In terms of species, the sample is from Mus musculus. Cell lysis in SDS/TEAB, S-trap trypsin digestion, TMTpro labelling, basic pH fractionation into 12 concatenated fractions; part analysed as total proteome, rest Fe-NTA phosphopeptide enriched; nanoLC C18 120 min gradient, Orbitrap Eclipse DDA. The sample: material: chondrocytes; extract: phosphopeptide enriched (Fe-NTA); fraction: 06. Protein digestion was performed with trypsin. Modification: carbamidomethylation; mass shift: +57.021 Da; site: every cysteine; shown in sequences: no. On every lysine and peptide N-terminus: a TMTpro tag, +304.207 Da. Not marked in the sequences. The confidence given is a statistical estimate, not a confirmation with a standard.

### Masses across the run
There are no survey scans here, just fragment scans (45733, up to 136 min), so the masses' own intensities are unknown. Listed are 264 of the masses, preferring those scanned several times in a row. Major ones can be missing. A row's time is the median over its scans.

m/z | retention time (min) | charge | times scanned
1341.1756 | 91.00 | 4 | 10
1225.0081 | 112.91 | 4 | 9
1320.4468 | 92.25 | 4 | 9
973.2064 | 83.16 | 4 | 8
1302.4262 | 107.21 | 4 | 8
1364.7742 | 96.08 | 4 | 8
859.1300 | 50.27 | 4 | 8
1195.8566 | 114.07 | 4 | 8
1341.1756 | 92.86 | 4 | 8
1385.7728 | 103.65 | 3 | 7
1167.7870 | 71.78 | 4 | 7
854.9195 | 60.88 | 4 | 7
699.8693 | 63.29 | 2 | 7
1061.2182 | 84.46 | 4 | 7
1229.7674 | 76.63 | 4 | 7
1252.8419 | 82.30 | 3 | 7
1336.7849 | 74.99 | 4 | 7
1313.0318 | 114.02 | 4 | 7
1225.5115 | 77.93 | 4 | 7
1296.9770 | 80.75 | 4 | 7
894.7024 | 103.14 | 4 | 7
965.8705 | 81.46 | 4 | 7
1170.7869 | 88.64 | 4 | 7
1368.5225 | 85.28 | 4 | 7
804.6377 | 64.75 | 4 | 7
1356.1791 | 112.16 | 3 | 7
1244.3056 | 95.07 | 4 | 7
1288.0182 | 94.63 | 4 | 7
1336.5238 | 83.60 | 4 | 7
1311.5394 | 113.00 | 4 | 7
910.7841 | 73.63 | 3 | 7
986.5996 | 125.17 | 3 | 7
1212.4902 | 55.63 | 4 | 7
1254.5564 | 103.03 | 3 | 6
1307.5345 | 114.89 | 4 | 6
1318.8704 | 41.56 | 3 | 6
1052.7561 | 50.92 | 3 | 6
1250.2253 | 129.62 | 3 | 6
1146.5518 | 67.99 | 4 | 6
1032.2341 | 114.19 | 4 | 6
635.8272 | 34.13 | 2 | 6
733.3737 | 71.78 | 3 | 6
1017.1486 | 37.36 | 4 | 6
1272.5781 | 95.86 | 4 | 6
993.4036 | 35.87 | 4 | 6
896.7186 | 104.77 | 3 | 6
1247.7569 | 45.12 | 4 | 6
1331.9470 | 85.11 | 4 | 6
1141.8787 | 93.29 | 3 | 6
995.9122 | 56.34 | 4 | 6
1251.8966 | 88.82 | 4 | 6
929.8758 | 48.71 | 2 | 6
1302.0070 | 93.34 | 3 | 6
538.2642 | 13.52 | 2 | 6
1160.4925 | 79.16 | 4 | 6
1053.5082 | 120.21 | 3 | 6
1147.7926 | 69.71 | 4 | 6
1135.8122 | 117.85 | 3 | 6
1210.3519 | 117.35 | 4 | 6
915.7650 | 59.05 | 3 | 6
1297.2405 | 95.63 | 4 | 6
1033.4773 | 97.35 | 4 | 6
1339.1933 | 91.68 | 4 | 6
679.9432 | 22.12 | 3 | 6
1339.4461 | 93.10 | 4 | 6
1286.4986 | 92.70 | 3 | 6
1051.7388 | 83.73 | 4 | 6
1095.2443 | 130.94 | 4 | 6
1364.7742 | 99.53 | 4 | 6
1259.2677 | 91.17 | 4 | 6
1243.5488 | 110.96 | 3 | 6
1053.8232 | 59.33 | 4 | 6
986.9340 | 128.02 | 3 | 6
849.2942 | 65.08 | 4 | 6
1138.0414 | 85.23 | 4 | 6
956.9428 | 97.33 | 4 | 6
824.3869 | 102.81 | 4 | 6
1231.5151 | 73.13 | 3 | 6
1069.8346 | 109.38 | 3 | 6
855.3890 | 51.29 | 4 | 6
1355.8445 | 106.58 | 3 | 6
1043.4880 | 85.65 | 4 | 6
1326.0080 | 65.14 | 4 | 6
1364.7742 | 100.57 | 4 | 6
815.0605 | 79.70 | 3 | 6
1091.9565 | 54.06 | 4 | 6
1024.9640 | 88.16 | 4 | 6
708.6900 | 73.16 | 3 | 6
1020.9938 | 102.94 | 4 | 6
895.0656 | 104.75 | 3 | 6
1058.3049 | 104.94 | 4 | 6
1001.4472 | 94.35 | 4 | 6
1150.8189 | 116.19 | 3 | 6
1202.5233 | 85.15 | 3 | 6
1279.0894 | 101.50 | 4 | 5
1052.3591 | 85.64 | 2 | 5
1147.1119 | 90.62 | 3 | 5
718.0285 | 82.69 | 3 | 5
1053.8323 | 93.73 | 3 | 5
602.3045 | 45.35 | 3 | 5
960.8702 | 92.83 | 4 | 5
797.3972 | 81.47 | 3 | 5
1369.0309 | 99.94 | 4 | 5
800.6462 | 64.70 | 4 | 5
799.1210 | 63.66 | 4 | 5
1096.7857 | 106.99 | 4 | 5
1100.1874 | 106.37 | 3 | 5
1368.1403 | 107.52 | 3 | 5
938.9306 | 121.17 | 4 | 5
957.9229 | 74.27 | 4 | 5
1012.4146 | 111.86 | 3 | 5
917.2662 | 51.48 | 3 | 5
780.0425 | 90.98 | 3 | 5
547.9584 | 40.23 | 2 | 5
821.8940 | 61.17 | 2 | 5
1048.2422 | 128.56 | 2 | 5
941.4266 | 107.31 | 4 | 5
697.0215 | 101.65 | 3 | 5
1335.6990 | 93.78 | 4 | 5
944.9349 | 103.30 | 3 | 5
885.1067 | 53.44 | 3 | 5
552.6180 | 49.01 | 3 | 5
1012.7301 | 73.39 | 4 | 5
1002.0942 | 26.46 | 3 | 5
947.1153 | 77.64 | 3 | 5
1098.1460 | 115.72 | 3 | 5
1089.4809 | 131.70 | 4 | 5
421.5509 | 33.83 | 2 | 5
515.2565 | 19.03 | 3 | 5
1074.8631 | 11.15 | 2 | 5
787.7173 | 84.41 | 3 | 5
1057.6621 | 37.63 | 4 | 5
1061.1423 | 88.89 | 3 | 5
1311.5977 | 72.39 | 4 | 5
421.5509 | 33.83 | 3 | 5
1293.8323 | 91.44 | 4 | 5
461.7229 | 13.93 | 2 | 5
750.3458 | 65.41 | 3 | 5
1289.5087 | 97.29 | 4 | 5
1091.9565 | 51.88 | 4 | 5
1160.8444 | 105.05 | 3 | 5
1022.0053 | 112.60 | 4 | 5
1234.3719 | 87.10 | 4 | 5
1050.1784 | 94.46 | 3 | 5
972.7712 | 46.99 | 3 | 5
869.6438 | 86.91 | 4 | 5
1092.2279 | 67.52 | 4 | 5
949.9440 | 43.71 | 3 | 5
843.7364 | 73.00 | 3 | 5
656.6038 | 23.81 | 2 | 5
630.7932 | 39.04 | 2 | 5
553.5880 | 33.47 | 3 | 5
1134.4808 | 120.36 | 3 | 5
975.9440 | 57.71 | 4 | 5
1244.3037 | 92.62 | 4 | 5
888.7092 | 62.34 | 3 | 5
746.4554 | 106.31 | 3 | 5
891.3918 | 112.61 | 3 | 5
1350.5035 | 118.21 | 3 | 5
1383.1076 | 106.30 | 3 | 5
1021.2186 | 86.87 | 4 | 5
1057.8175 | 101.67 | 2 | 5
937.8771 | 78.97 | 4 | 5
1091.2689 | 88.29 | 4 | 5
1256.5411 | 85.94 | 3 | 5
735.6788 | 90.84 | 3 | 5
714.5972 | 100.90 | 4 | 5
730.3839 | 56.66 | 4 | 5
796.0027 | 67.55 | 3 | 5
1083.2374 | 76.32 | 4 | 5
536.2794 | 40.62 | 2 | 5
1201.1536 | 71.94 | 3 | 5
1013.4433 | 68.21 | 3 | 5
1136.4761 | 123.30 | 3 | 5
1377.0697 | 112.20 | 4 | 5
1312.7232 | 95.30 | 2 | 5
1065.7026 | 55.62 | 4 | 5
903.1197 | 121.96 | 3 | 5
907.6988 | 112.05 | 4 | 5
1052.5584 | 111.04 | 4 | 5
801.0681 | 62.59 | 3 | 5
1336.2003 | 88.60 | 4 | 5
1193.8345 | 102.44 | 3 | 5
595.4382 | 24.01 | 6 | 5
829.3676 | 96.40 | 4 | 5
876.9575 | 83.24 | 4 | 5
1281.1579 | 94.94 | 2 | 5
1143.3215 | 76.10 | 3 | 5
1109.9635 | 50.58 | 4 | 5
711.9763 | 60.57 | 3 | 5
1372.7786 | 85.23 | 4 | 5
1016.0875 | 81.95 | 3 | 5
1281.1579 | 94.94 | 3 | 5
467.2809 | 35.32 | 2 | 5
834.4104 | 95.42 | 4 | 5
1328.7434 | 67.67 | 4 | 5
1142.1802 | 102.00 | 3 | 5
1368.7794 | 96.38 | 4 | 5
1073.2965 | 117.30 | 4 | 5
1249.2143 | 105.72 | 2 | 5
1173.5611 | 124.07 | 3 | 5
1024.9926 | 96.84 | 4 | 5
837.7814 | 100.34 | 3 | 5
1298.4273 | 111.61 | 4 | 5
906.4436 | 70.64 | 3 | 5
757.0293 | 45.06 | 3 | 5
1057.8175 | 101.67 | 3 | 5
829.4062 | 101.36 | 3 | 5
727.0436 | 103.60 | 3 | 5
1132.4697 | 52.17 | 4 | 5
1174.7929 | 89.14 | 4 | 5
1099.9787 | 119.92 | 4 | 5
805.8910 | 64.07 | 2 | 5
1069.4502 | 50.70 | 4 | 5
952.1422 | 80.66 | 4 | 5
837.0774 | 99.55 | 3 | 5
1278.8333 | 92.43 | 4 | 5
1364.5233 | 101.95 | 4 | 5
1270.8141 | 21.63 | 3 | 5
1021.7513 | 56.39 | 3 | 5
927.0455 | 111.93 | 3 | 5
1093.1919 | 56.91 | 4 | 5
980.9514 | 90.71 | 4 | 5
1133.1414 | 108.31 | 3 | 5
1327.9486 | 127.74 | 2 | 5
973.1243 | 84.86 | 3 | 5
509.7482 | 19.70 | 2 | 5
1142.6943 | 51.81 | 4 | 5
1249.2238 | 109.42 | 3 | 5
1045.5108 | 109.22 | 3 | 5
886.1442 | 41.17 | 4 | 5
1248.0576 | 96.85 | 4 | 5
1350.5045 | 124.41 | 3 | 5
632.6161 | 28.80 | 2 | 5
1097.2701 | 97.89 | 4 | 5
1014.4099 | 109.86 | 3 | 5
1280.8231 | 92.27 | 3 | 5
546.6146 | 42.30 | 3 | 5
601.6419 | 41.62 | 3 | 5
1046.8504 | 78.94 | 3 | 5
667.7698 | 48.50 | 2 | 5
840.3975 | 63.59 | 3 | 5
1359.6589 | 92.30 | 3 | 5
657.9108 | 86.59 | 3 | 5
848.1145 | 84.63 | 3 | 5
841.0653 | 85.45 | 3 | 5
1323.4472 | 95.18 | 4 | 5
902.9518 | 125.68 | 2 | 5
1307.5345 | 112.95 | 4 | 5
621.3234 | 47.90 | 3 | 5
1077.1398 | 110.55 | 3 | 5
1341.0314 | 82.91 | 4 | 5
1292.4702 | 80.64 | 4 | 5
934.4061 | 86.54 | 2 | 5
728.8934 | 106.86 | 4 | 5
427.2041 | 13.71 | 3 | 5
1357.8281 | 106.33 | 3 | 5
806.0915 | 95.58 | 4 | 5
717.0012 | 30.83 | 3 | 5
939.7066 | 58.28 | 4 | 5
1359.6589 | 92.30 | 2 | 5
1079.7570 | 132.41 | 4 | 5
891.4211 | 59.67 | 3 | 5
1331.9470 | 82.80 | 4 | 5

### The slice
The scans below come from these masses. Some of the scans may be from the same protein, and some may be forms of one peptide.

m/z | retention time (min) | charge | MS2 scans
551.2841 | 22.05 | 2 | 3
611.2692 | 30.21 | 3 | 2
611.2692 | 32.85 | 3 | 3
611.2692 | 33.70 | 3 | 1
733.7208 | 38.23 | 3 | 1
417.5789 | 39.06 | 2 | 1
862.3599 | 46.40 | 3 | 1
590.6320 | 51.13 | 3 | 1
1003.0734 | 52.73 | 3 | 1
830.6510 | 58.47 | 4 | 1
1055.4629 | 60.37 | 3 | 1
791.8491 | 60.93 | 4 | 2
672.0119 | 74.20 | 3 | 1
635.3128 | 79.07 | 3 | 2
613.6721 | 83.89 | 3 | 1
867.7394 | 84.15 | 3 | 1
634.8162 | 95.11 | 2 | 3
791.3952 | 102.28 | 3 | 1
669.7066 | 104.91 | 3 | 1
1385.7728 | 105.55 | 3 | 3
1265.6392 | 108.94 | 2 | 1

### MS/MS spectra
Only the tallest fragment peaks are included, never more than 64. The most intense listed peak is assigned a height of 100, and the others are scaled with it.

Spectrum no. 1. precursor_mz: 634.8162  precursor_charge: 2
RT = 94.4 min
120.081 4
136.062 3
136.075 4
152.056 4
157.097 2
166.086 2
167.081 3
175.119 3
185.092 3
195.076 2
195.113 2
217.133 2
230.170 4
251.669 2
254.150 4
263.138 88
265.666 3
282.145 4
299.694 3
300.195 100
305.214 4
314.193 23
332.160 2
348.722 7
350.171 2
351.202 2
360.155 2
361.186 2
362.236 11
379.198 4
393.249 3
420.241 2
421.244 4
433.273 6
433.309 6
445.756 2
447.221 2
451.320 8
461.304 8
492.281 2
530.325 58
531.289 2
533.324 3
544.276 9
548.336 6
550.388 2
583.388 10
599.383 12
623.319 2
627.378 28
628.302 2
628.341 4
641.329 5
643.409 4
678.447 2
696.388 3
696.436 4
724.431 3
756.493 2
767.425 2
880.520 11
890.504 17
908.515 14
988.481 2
Possible peptides:
1. GVS[Phospho]PPPSPF	99%
Protein: Protein furry homolog (Fry, E9Q8I9)
Fragment assignments:
166.086: y1
263.138: y2
350.171: y3
447.221: y4
544.276: y5
641.329: y6
362.236: b1
461.304: b2
628.302: b3
332.160: y3-H2O
623.319: y6-H2O
530.325: b3-H3PO4
627.378: b4-H3PO4
724.431: b5-H3PO4
908.515: b7-H3PO4
988.481: b7-H2O
433.309: a2
157.097: internal PS-CO
167.081: internal PS-H2O
185.092: internal PS
195.113: internal PP
282.145: internal PPS
379.198: internal PPPS
120.081: immonium F
305.214: tag ion

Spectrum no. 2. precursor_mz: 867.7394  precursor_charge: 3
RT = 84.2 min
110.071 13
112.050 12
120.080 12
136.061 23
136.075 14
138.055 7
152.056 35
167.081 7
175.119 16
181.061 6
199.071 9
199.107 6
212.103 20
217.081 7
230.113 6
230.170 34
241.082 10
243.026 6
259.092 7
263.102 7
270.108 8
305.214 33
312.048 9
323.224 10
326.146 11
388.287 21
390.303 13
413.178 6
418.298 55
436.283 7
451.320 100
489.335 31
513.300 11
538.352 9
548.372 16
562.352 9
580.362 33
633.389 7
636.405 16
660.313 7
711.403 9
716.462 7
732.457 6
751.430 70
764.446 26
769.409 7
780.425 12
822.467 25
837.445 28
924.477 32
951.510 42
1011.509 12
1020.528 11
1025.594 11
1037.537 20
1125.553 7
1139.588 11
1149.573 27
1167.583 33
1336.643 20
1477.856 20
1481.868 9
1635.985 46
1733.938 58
Possible peptides:
1. IAFDAESEPNNSSGS[Phospho]MEK	95%
Protein: Engulfment and cell motility protein 1 (Elmo1, Q8BPU7)
Fragment assignments:
451.320: y1
580.362: y2
711.403: y3
418.298: b1
489.335: b2
636.405: b3
751.430: b4
822.467: b5
951.510: b6
1167.583: b8
562.352: y2-H2O
780.425: y4-H3PO4
837.445: y5-H3PO4
924.477: y6-H3PO4
1011.509: y7-H3PO4
1125.553: y8-H3PO4
1336.643: y10-H3PO4
1020.528: b7-H2O
1149.573: b8-H2O
390.303: a1
1139.588: a8
199.071: internal ES-H2O
212.103: internal PN
217.081: internal ES
263.102: internal FD
326.146: internal PNN
413.178: internal PNNS
120.080: immonium F
305.214: tag ion

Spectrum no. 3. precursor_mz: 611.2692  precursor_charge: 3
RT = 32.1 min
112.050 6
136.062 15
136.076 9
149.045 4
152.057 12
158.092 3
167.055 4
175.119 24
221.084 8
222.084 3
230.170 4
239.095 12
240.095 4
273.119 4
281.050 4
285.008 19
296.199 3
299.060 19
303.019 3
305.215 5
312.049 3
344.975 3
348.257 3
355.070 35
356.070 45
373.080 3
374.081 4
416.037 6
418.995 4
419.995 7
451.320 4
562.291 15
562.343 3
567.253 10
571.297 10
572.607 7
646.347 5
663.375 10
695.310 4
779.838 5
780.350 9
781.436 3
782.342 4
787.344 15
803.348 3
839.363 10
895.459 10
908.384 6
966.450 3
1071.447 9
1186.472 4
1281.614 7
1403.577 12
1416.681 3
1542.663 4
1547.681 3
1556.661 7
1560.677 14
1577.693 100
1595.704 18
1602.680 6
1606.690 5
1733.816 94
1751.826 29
Possible peptides:
1. SRDYS[Phospho]GSQGGYDR	99%
Protein: RNA-binding protein 3 (Rbm3, O89086)
Fragment assignments:
175.119: y1
567.253: y5
695.310: y6
782.342: y7
839.363: y8
663.375: b3
1542.663: b11
158.092: y1-NH3
273.119: y2-NH3
908.384: y9-H3PO4
1071.447: y10-H3PO4
1186.472: y11-H3PO4
646.347: b3-NH3
895.459: b5-H3PO4
1281.614: b10-H3PO4
780.350: b12-H3PO4 2+
136.076: immonium Y
305.215: tag ion

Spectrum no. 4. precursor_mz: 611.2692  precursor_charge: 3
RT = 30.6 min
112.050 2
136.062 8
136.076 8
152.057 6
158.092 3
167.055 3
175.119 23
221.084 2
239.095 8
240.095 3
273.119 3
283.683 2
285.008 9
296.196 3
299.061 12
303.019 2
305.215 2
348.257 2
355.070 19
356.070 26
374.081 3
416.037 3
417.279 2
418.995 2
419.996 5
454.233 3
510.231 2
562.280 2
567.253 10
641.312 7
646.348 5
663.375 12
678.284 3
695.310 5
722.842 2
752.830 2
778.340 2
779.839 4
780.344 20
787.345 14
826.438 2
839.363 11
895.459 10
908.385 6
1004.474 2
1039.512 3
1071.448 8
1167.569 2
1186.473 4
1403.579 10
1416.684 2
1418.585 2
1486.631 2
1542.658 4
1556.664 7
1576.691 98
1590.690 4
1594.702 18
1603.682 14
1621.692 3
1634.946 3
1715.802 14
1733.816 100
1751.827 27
The same precursor as scan 3, but 2 min earlier. Shared peaks include that scan's b3, b11, y1, y5, y6 and y8.
Possible peptides:
1. SRDYS[Phospho]GSQGGYDR	98%
Protein: RNA-binding protein 3 (Rbm3, O89086)
Fragment assignments:
175.119: y1
510.231: y4
567.253: y5
695.310: y6
839.363: y8
663.375: b3
826.438: b4
1542.658: b11
158.092: y1-NH3
273.119: y2-NH3
678.284: y6-NH3
908.385: y9-H3PO4
1071.448: y10-H3PO4
1186.473: y11-H3PO4
646.348: b3-NH3
895.459: b5-H3PO4
1039.512: b7-H3PO4
1167.569: b8-H3PO4
641.312: b10-H3PO4 2+
722.842: b11-H3PO4 2+
136.076: immonium Y
305.215: tag ion

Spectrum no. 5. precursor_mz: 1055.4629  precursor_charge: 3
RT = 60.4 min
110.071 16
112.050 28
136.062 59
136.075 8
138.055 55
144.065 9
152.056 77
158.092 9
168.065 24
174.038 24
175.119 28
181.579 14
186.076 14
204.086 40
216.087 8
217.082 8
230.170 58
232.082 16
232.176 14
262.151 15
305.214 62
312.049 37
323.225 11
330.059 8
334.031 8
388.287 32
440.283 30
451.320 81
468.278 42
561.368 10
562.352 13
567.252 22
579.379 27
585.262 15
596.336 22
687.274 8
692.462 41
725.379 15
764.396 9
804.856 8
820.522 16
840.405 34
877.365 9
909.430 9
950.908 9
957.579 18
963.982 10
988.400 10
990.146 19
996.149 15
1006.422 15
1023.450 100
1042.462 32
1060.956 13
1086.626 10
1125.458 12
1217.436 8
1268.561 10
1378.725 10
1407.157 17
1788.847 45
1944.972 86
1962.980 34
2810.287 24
Possible peptides:
1. YQEDSDPERS[Phospho]DY[Phospho]EEHQLQK	80%
2. YQEDS[Phospho]DPERS[Phospho]DYEEHQLQK	15%
Positional isomers that this scan does not fully resolve.
Protein: RNA demethylase ALKBH5 (Alkbh5, Q3TSG4)
Fragment assignments, assuming the first:
451.320: y1
579.379: y2
692.462: y3
820.522: y4
957.579: y5
1086.626: y6
468.278: b1
596.336: b2
725.379: b3
840.405: b4
1042.462: b6
1268.561: b8
561.368: y2-H2O
562.352: y2-NH3
909.430: b5-H2O
804.856: b11-H3PO4 2+
440.283: a1
110.071: immonium H
136.075: immonium Y
305.214: tag ion

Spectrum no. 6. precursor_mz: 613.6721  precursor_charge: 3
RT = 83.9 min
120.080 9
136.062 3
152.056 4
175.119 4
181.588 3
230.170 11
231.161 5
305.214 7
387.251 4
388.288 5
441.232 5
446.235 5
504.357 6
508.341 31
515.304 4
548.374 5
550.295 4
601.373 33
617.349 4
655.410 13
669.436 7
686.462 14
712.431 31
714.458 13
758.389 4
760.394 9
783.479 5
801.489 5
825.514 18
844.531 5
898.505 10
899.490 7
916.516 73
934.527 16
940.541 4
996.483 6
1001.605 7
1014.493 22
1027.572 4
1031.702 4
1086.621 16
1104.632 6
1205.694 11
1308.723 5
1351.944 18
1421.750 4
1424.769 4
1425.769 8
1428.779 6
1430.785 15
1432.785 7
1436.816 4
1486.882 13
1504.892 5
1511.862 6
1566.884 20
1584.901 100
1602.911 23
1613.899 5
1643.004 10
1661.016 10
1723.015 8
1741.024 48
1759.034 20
Possible peptides:
1. RAS[Phospho]LSDIGFGK	98%
Protein: Cyclin-dependent kinase 18 (Cdk18, Q04899)
Fragment assignments:
508.341: y2
655.410: y3
712.431: y4
825.514: y5
940.541: y6
1027.572: y7
231.161: b1 2+
1014.493: b6
601.373: b3-H3PO4
714.458: b4-H3PO4
801.489: b5-H3PO4
441.232: b5-H2O 2+
916.516: b6-H3PO4
996.483: b6-H2O
515.304: b7-H3PO4 2+
1086.621: b8-H3PO4
617.349: b9-H3PO4 2+
504.357: a2
120.080: immonium F
305.214: tag ion

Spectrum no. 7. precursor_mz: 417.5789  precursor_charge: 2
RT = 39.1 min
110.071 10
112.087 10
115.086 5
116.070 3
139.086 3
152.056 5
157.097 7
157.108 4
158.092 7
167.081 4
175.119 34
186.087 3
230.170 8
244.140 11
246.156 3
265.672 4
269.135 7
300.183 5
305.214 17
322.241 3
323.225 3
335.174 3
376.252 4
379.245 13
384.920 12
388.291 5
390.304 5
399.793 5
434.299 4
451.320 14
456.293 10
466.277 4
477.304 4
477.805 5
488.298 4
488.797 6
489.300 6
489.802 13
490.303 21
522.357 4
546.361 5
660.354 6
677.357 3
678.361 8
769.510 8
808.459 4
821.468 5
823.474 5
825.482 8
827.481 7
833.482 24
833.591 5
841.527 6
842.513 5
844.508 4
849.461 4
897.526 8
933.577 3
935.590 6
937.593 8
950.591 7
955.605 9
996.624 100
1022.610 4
Possible peptides: unknown

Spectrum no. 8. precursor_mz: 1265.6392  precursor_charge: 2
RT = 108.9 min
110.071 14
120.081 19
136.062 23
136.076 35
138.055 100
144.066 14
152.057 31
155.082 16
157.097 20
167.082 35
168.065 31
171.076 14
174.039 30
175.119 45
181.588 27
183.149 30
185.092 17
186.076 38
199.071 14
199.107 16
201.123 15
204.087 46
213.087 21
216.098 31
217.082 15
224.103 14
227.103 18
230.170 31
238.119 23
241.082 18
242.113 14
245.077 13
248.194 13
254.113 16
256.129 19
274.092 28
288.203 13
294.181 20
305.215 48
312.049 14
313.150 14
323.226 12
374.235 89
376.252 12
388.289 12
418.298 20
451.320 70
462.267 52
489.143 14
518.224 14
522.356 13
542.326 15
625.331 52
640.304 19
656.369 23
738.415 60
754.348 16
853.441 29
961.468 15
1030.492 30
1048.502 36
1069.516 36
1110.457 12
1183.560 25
Possible peptides: none found

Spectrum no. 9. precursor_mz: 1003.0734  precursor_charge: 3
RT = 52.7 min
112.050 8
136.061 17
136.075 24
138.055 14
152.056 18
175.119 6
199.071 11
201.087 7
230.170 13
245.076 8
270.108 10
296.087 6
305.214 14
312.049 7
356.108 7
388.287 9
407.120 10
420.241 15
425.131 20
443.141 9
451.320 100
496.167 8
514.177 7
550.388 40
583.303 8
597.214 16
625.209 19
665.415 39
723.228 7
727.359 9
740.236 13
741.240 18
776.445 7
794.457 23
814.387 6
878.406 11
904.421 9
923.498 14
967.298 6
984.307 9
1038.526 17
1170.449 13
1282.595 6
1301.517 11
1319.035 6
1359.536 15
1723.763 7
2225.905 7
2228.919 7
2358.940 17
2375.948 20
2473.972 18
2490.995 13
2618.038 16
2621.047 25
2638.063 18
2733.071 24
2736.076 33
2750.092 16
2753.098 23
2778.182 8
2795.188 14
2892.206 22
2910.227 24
Possible peptides:
1. DYSGSQGGY[Phospho]DRYSGGNYRDNYDN	20%
2. DYSGSQGGYDRYS[Phospho]GGNYRDNYDN	15%
3. DYSGSQGGYDRY[Phospho]SGGNYRDNYDN	15%
4. another sequence or form	50%
Positional isomers that this scan does not fully resolve.
Protein: RNA-binding protein 3 (Rbm3, O89086), if the peptide is right
Fragment assignments, assuming the first:
420.241: b1
583.303: b2
727.359: b4
814.387: b5
1170.449: y10-NH3
136.075: immonium Y
305.214: tag ion

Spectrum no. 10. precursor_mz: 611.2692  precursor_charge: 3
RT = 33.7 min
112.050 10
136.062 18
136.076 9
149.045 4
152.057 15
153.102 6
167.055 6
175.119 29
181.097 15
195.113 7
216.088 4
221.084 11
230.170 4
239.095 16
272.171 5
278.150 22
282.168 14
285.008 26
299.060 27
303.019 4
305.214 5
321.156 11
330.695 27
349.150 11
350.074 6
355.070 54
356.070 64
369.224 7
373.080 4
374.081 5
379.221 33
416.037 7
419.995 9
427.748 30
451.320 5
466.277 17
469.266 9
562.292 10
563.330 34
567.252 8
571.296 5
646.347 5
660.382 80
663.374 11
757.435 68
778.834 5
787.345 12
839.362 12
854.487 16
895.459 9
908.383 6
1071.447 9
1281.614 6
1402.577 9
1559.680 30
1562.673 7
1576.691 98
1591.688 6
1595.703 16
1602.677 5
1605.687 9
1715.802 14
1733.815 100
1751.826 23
The same precursor as scan 3, but 2 min later. Recurring here: that scan's b3, y1, y5 and y8.
Possible peptides:
1. SRDYS[Phospho]GSQGGYDR	85%
2. SRDYSGS[Phospho]QGGYDR	5%
Positional isomers that this scan does not fully resolve.
Protein: RNA-binding protein 3 (Rbm3, O89086)
Fragment assignments, assuming the first:
175.119: y1
567.252: y5
839.362: y8
663.374: b3
908.383: y9-H3PO4
1071.447: y10-H3PO4
646.347: b3-NH3
895.459: b5-H3PO4
1281.614: b10-H3PO4
1559.680: b12-H3PO4
136.076: immonium Y
305.214: tag ion

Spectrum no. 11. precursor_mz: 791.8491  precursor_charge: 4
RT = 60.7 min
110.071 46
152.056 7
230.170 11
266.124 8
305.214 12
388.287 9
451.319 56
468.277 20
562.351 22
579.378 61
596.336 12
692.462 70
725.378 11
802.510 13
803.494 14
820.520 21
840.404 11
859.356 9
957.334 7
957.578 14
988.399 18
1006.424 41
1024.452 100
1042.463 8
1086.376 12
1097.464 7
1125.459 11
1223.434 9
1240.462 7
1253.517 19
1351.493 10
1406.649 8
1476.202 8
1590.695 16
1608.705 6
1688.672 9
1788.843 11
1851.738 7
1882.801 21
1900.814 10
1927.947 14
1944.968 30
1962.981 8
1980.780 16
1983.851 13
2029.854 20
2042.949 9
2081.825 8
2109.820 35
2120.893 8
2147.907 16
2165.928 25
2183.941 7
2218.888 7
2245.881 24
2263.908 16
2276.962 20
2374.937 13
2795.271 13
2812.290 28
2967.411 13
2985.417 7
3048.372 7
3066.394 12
Possible peptides:
1. YQEDS[Phospho]DPERS[Phospho]DYEEHQLQK	85%
2. YQEDS[Phospho]DPERSDY[Phospho]EEHQLQK	10%
Positional isomers that this scan does not fully resolve.
Protein: RNA demethylase ALKBH5 (Alkbh5, Q3TSG4)
Fragment assignments, assuming the first:
451.319: y1
579.378: y2
692.462: y3
820.520: y4
957.578: y5
2042.949: y13
468.277: b1
596.336: b2
725.378: b3
840.404: b4
562.351: y2-NH3
802.510: y4-H2O
803.494: y4-NH3
1944.968: y13-H3PO4
1024.452: b6-H3PO4
1406.649: b9-H3PO4
1688.672: b11-H3PO4
1851.738: b12-H3PO4
1980.780: b13-H3PO4
2109.820: b14-H3PO4
2374.937: b16-H3PO4
266.124: internal HQ
110.071: immonium H
305.214: tag ion

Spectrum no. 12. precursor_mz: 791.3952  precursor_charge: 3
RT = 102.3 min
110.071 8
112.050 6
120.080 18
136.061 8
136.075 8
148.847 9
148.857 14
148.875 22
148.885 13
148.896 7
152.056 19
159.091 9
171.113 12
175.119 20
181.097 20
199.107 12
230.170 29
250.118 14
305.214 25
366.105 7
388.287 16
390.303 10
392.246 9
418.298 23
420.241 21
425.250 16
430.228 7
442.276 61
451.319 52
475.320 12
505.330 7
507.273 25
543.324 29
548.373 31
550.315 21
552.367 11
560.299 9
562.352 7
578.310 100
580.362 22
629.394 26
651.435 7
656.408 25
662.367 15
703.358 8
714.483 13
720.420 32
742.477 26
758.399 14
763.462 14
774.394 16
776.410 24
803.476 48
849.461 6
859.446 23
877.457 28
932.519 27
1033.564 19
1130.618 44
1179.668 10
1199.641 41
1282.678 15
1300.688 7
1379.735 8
Possible peptides:
1. DSAPTTPTS[Phospho]PTEFLTPGLR	90%
2. DSAPTTPT[Phospho]SPTEFLTPGLR	5%
Positional isomers that this scan does not fully resolve.
Protein: Sacsin (Sacs, Q9JLC8)
Fragment assignments, assuming the first:
175.119: y1
442.276: y4
543.324: y5
656.408: y6
803.476: y7
932.519: y8
1033.564: y9
1130.618: y10
420.241: b1
507.273: b2
578.310: b3
776.410: b5
877.457: b6
425.250: y4-NH3
1199.641: y11-H3PO4
1300.688: y12-H3PO4
560.299: b3-H2O
758.399: b5-H2O
859.446: b6-H2O
392.246: a1
550.315: a3
849.461: a6
171.113: internal GL
181.097: internal PT-H2O
199.107: internal PT
366.105: internal PTS[Phospho]
120.080: immonium F
305.214: tag ion

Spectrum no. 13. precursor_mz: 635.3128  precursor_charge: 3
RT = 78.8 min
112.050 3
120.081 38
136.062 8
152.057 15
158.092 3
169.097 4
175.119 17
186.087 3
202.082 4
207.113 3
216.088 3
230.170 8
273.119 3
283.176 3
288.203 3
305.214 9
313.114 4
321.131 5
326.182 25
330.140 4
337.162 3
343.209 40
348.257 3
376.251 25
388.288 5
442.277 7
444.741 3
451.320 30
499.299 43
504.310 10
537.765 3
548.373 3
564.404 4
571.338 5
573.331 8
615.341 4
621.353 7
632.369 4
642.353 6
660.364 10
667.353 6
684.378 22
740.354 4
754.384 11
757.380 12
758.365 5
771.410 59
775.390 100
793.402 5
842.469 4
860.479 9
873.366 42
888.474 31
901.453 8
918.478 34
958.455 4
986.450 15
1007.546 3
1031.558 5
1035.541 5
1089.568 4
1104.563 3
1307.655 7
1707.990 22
Possible peptides:
1. AQS[Phospho]SDLFSNAGVPAR	75%
2. AQSS[Phospho]DLFSNAGVPAR	20%
Positional isomers that this scan does not fully resolve.
Protein: Ubiquitin carboxyl-terminal hydrolase 40 (Usp40, Q8BWR4)
Fragment assignments, assuming the first:
175.119: y1
343.209: y3
442.277: y4
499.299: y5
684.378: y7
771.410: y8
918.478: y9
1031.558: y10
376.251: b1
504.310: b2
873.366: b5
986.450: b6
158.092: y1-NH3
326.182: y3-NH3
667.353: y7-NH3
754.384: y8-NH3
901.453: y9-NH3
573.331: b3-H3PO4
660.364: b4-H3PO4
775.390: b5-H3PO4
888.474: b6-H3PO4
1035.541: b7-H3PO4
1307.655: b10-H3PO4
348.257: a1
958.455: a6
169.097: internal PA
186.087: internal NA
202.082: internal SN
273.119: internal SNA
330.140: internal SNAG
120.081: immonium F
305.214: tag ion

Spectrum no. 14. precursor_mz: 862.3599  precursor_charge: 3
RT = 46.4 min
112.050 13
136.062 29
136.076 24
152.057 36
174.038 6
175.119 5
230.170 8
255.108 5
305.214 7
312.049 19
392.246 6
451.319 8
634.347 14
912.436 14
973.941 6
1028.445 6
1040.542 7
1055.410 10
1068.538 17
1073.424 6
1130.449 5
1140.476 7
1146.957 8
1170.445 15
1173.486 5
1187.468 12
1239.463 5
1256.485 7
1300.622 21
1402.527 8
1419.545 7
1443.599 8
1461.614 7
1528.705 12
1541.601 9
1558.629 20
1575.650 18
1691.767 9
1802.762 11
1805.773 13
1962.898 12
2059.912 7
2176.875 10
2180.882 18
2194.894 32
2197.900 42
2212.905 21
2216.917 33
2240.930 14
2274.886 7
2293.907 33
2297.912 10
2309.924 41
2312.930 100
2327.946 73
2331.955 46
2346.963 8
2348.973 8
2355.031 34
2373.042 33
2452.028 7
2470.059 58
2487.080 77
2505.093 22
Possible peptides:
1. SQGGYDRYS[Phospho]GGNYRDNYDN	99%
Protein: RNA-binding protein 3 (Rbm3, O89086)
Fragment assignments:
1073.424: y8
1130.449: y9
1187.468: y10
392.246: b1
634.347: b4
912.436: b6
1068.538: b7
1055.410: y8-H2O
1170.445: y10-NH3
1256.485: y11-H3PO4
1419.545: y12-H3PO4
1575.650: y13-H3PO4
1300.622: b9-H3PO4
1528.705: b12-H3PO4
1691.767: b13-H3PO4
1962.898: b15-H3PO4
2355.031: b18-H3PO4
1040.542: a7
136.076: immonium Y
305.214: tag ion

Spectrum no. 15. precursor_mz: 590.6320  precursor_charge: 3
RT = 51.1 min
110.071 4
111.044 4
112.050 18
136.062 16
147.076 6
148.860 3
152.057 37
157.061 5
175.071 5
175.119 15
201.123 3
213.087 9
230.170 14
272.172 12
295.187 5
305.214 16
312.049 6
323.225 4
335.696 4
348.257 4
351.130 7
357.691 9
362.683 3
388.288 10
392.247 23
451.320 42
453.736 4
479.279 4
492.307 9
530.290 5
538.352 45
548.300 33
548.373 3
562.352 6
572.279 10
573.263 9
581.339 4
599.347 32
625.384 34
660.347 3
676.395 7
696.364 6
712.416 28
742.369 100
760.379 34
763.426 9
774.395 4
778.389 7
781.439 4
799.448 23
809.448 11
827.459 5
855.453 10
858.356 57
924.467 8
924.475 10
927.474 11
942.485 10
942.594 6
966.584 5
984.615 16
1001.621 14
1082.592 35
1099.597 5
Possible peptides:
1. SSS[Phospho]PDLSSSSK	98%
Protein: Protein furry homolog (Fry, E9Q8I9)
Fragment assignments:
451.320: y1
538.352: y2
625.384: y3
712.416: y4
799.448: y5
392.247: b1
479.279: b2
858.356: b5
781.439: y5-H2O
548.300: b3-H3PO4
760.379: b5-H3PO4
305.214: tag ion

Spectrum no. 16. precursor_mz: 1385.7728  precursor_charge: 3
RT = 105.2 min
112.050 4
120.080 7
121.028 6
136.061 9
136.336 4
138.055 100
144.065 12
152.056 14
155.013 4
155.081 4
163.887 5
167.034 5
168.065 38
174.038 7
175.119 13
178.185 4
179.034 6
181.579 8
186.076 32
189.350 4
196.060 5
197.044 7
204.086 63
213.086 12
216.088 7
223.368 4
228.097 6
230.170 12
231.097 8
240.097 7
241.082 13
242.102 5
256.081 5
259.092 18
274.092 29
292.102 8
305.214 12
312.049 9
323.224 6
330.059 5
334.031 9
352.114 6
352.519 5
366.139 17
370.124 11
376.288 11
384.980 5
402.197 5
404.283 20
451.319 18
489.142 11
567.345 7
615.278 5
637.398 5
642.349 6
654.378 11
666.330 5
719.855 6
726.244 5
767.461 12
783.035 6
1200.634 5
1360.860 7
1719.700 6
Possible peptides: unidentified

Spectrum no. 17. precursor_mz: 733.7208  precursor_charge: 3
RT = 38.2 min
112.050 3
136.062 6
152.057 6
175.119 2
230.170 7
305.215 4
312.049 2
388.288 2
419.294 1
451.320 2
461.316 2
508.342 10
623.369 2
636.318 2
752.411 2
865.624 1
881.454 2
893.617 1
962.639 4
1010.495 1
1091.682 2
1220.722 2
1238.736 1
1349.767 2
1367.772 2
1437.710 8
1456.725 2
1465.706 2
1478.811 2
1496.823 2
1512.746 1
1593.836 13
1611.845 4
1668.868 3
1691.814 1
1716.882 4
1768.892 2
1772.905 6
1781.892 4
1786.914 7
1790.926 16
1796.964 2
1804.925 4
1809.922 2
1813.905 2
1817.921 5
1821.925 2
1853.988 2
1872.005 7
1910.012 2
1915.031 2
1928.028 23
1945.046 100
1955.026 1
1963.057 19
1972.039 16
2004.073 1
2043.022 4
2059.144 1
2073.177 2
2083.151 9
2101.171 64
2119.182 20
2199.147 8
Possible peptides:
1. RKS[Phospho]EEEEDGK	90%
Protein: DNA topoisomerase 1 (Top1, Q04750)
Fragment assignments:
451.320: y1
508.342: y2
623.369: y3
752.411: y4
881.454: y5
1010.495: y6
461.316: b1
893.617: b2
1691.814: b8
962.639: b3-H3PO4
1091.682: b4-H3PO4
1220.722: b5-H3PO4
1349.767: b6-H3PO4
1478.811: b7-H3PO4
1593.836: b8-H3PO4
865.624: a2
2199.147: prec
305.215: tag ion

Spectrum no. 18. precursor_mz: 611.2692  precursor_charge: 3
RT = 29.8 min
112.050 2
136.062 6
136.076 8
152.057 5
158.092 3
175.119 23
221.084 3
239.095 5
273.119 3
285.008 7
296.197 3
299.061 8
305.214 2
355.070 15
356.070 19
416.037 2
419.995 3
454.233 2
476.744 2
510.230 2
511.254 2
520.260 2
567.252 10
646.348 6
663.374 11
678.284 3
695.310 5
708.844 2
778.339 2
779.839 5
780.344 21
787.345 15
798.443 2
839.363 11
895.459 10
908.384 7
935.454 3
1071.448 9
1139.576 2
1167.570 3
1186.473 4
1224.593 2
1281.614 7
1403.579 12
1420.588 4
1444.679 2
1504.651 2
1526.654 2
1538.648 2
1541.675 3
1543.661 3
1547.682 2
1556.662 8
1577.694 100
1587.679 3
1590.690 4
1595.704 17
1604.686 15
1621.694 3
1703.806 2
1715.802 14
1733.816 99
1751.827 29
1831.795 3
The same precursor as scan 3, but 2 min earlier. Recurring here: scan 3's b3, y1, y5, y6 and y8.
Possible peptides:
1. SRDYS[Phospho]GSQGGYDR	99%
Protein: RNA-binding protein 3 (Rbm3, O89086)
Fragment assignments:
175.119: y1
510.230: y4
567.252: y5
695.310: y6
839.363: y8
663.374: b3
158.092: y1-NH3
273.119: y2-NH3
678.284: y6-NH3
908.384: y9-H3PO4
1071.448: y10-H3PO4
1186.473: y11-H3PO4
646.348: b3-NH3
895.459: b5-H3PO4
476.744: b6-H3PO4 2+
520.260: b7-H3PO4 2+
1167.570: b8-H3PO4
1224.593: b9-H3PO4
1281.614: b10-H3PO4
1444.679: b11-H3PO4
1831.795: prec
136.076: immonium Y
305.214: tag ion

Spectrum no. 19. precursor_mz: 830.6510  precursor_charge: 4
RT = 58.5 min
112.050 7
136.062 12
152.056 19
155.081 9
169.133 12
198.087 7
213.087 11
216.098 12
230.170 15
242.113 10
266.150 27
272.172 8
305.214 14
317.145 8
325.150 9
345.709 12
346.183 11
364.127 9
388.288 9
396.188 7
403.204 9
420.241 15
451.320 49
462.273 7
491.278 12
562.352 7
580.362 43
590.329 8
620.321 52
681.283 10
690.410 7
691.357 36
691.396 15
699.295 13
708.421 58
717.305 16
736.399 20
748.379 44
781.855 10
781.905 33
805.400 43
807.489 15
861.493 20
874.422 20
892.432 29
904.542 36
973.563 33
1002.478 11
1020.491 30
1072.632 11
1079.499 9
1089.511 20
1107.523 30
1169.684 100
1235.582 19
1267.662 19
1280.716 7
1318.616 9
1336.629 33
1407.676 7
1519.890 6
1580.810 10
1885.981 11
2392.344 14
Possible peptides:
1. DAEAGGSQSQTPGSTASSEPVS[Phospho]PVQEK	99%
Protein: Rho GTPase-activating protein 32 (Arhgap32, Q811P8)
Fragment assignments:
451.320: y1
580.362: y2
708.421: y3
807.489: y4
904.542: y5
1267.662: y8
420.241: b1
491.278: b2
620.321: b3
691.357: b4
748.379: b5
805.400: b6
892.432: b7
1020.491: b8
1107.523: b9
1235.582: b10
1336.629: b11
562.352: y2-H2O
690.410: y3-H2O
691.396: y3-NH3
345.709: y3-H2O 2+
973.563: y6-H3PO4
1072.632: y7-H3PO4
1169.684: y8-H3PO4
1885.981: y16-H3PO4
874.422: b7-H2O
1002.478: b8-H2O
1089.511: b9-H2O
1318.616: b11-H2O
155.081: internal PG
198.087: internal SQ-H2O
216.098: internal SQ
242.113: internal PGS
317.145: internal SQT
364.127: internal PVS[Phospho]
305.214: tag ion

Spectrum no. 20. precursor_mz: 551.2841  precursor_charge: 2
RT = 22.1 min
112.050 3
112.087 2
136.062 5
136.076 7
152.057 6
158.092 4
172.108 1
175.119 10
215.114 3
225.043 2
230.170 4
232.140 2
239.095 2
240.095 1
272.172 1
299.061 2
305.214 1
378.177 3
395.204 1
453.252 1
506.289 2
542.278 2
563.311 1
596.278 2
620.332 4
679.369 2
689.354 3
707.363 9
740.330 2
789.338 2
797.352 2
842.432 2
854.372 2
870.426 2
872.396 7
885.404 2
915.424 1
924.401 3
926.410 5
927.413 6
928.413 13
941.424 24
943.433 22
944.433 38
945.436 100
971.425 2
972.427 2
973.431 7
Possible peptides:
1. GGSGGSYGR	99%
Protein: Keratin, type I cytoskeletal 9 (KRT9, P35527, Homo sapiens) (or a close relative), a common contaminant
Fragment assignments:
175.119: y1
232.140: y2
395.204: y3
596.278: y6
740.330: y8
506.289: b3
563.311: b4
620.332: b5
707.363: b6
870.426: b7
158.092: y1-NH3
215.114: y2-NH3
378.177: y3-NH3
689.354: b6-H2O
679.369: a6
842.432: a7
542.278: prec-H2O 2+
112.087: immonium R-NH3
136.076: immonium Y
305.214: tag ion

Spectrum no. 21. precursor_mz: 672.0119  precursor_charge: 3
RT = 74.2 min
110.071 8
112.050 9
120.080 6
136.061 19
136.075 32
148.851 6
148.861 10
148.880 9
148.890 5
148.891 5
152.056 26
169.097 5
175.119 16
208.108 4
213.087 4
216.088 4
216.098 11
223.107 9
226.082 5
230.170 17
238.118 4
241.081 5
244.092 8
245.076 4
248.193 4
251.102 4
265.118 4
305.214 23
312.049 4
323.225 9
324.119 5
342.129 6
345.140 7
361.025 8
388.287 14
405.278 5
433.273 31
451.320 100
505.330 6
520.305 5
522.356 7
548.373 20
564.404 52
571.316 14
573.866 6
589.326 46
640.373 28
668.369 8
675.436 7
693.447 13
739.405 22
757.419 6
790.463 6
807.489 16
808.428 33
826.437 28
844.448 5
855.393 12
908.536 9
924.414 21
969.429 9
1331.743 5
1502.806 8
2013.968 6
Possible peptides:
1. QSS[Phospho]PASYTNELK picked at isotope +1	98%
Protein: LIM domain and actin-binding protein 1 (Lima1, Q9ERG0)
Fragment assignments:
451.320: y1
564.404: y2
693.447: y3
807.489: y4
908.536: y5
433.273: b1
520.305: b2
855.393: b5
675.436: y3-H2O
790.463: y4-NH3
589.326: b3-H3PO4
757.419: b5-H3PO4
844.448: b6-H3PO4
924.414: b6-H2O
405.278: a1
169.097: internal PA
216.098: internal TN
223.107: internal SY-CO
226.082: internal NE-H2O
244.092: internal NE
251.102: internal SY
265.118: internal YT
345.140: internal TNE
136.075: immonium Y
305.214: tag ion

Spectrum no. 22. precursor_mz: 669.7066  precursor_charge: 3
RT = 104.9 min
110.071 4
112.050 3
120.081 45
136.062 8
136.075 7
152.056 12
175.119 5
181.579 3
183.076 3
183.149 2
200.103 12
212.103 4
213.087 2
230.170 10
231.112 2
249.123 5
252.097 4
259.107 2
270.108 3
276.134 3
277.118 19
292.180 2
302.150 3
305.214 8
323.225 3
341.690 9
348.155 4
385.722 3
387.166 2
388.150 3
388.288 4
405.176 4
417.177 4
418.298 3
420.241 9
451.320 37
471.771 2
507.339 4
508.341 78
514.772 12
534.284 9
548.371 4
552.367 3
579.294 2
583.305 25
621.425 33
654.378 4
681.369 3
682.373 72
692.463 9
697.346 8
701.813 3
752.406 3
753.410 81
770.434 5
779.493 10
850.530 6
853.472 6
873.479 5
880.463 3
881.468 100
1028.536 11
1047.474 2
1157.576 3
Possible peptides:
1. DYVAQFEASALGK	99%
Protein: Apolipoprotein A-I (APOA1, P15497, Bos taurus), a common contaminant
Fragment assignments:
451.320: y1
508.341: y2
621.425: y3
692.463: y4
779.493: y5
850.530: y6
420.241: b1
583.305: b2
682.373: b3
753.410: b4
881.468: b5
1028.536: b6
1157.576: b7
654.378: a3
853.472: a5
200.103: internal AQ
249.123: internal FE-CO
259.107: internal FE-H2O
276.134: internal QF
277.118: internal FE
348.155: internal FEA
387.166: internal QFE-H2O
405.176: internal QFE
120.081: immonium F
136.075: immonium Y
305.214: tag ion

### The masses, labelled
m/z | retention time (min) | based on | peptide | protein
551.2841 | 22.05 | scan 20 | GGSGGSYGR | KRT9 of Homo sapiens (or a close relative), a contaminant
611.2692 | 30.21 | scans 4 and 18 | SRDYS[Phospho]GSQGGYDR | Rbm3
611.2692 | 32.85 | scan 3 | SRDYS[Phospho]GSQGGYDR | Rbm3
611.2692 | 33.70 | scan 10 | SRDYS[Phospho]GSQGGYDR (site uncertain) | Rbm3
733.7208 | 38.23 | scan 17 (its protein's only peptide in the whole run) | RKS[Phospho]EEEEDGK | Top1 (rests on one peptide)
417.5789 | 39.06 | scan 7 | unknown | -
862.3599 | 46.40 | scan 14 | SQGGYDRYS[Phospho]GGNYRDNYDN | Rbm3
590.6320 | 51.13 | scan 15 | SSS[Phospho]PDLSSSSK | Fry
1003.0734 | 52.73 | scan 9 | DYSGSQGGY[Phospho]DRYSGGNYRDNYDN (only a guess) | Rbm3, if the peptide is right
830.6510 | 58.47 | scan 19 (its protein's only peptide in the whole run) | DAEAGGSQSQTPGSTASSEPVS[Phospho]PVQEK | Arhgap32 (rests on one peptide)
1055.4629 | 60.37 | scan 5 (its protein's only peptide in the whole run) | YQEDSDPERS[Phospho]DY[Phospho]EEHQLQK (site uncertain) | Alkbh5 (rests on one peptide)
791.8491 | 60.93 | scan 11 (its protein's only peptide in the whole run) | YQEDS[Phospho]DPERS[Phospho]DYEEHQLQK (site uncertain) | Alkbh5 (rests on one peptide)
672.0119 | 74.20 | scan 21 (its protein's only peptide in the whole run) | QSS[Phospho]PASYTNELK picked at isotope +1 | Lima1 (rests on one peptide)
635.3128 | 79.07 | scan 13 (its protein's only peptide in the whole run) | AQS[Phospho]SDLFSNAGVPAR (site uncertain) | Usp40 (rests on one peptide)
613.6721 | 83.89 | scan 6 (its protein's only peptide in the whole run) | RAS[Phospho]LSDIGFGK | Cdk18 (rests on one peptide)
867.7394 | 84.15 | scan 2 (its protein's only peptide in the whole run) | IAFDAESEPNNSSGS[Phospho]MEK | Elmo1 (rests on one peptide)
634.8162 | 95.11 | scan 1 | GVS[Phospho]PPPSPF | Fry
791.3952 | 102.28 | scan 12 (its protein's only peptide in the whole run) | DSAPTTPTS[Phospho]PTEFLTPGLR (site uncertain) | Sacs (rests on one peptide)
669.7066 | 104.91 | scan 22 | DYVAQFEASALGK | APOA1 of Bos taurus, a contaminant
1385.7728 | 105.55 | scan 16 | unknown | -
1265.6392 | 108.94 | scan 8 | unknown | -

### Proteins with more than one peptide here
- Scans 1 and 15: 2 peptides of Protein furry homolog (Fry, E9Q8I9). These scans cover residues 1938-1948 and 2663-2671 of its 3020 residues.
- Scans 3, 4, 10, 14 and 18: 2 peptides of RNA-binding protein 3 (Rbm3, O89086). These scans cover residues 129-153 of its 153 residues. Scan 9 may belong here too.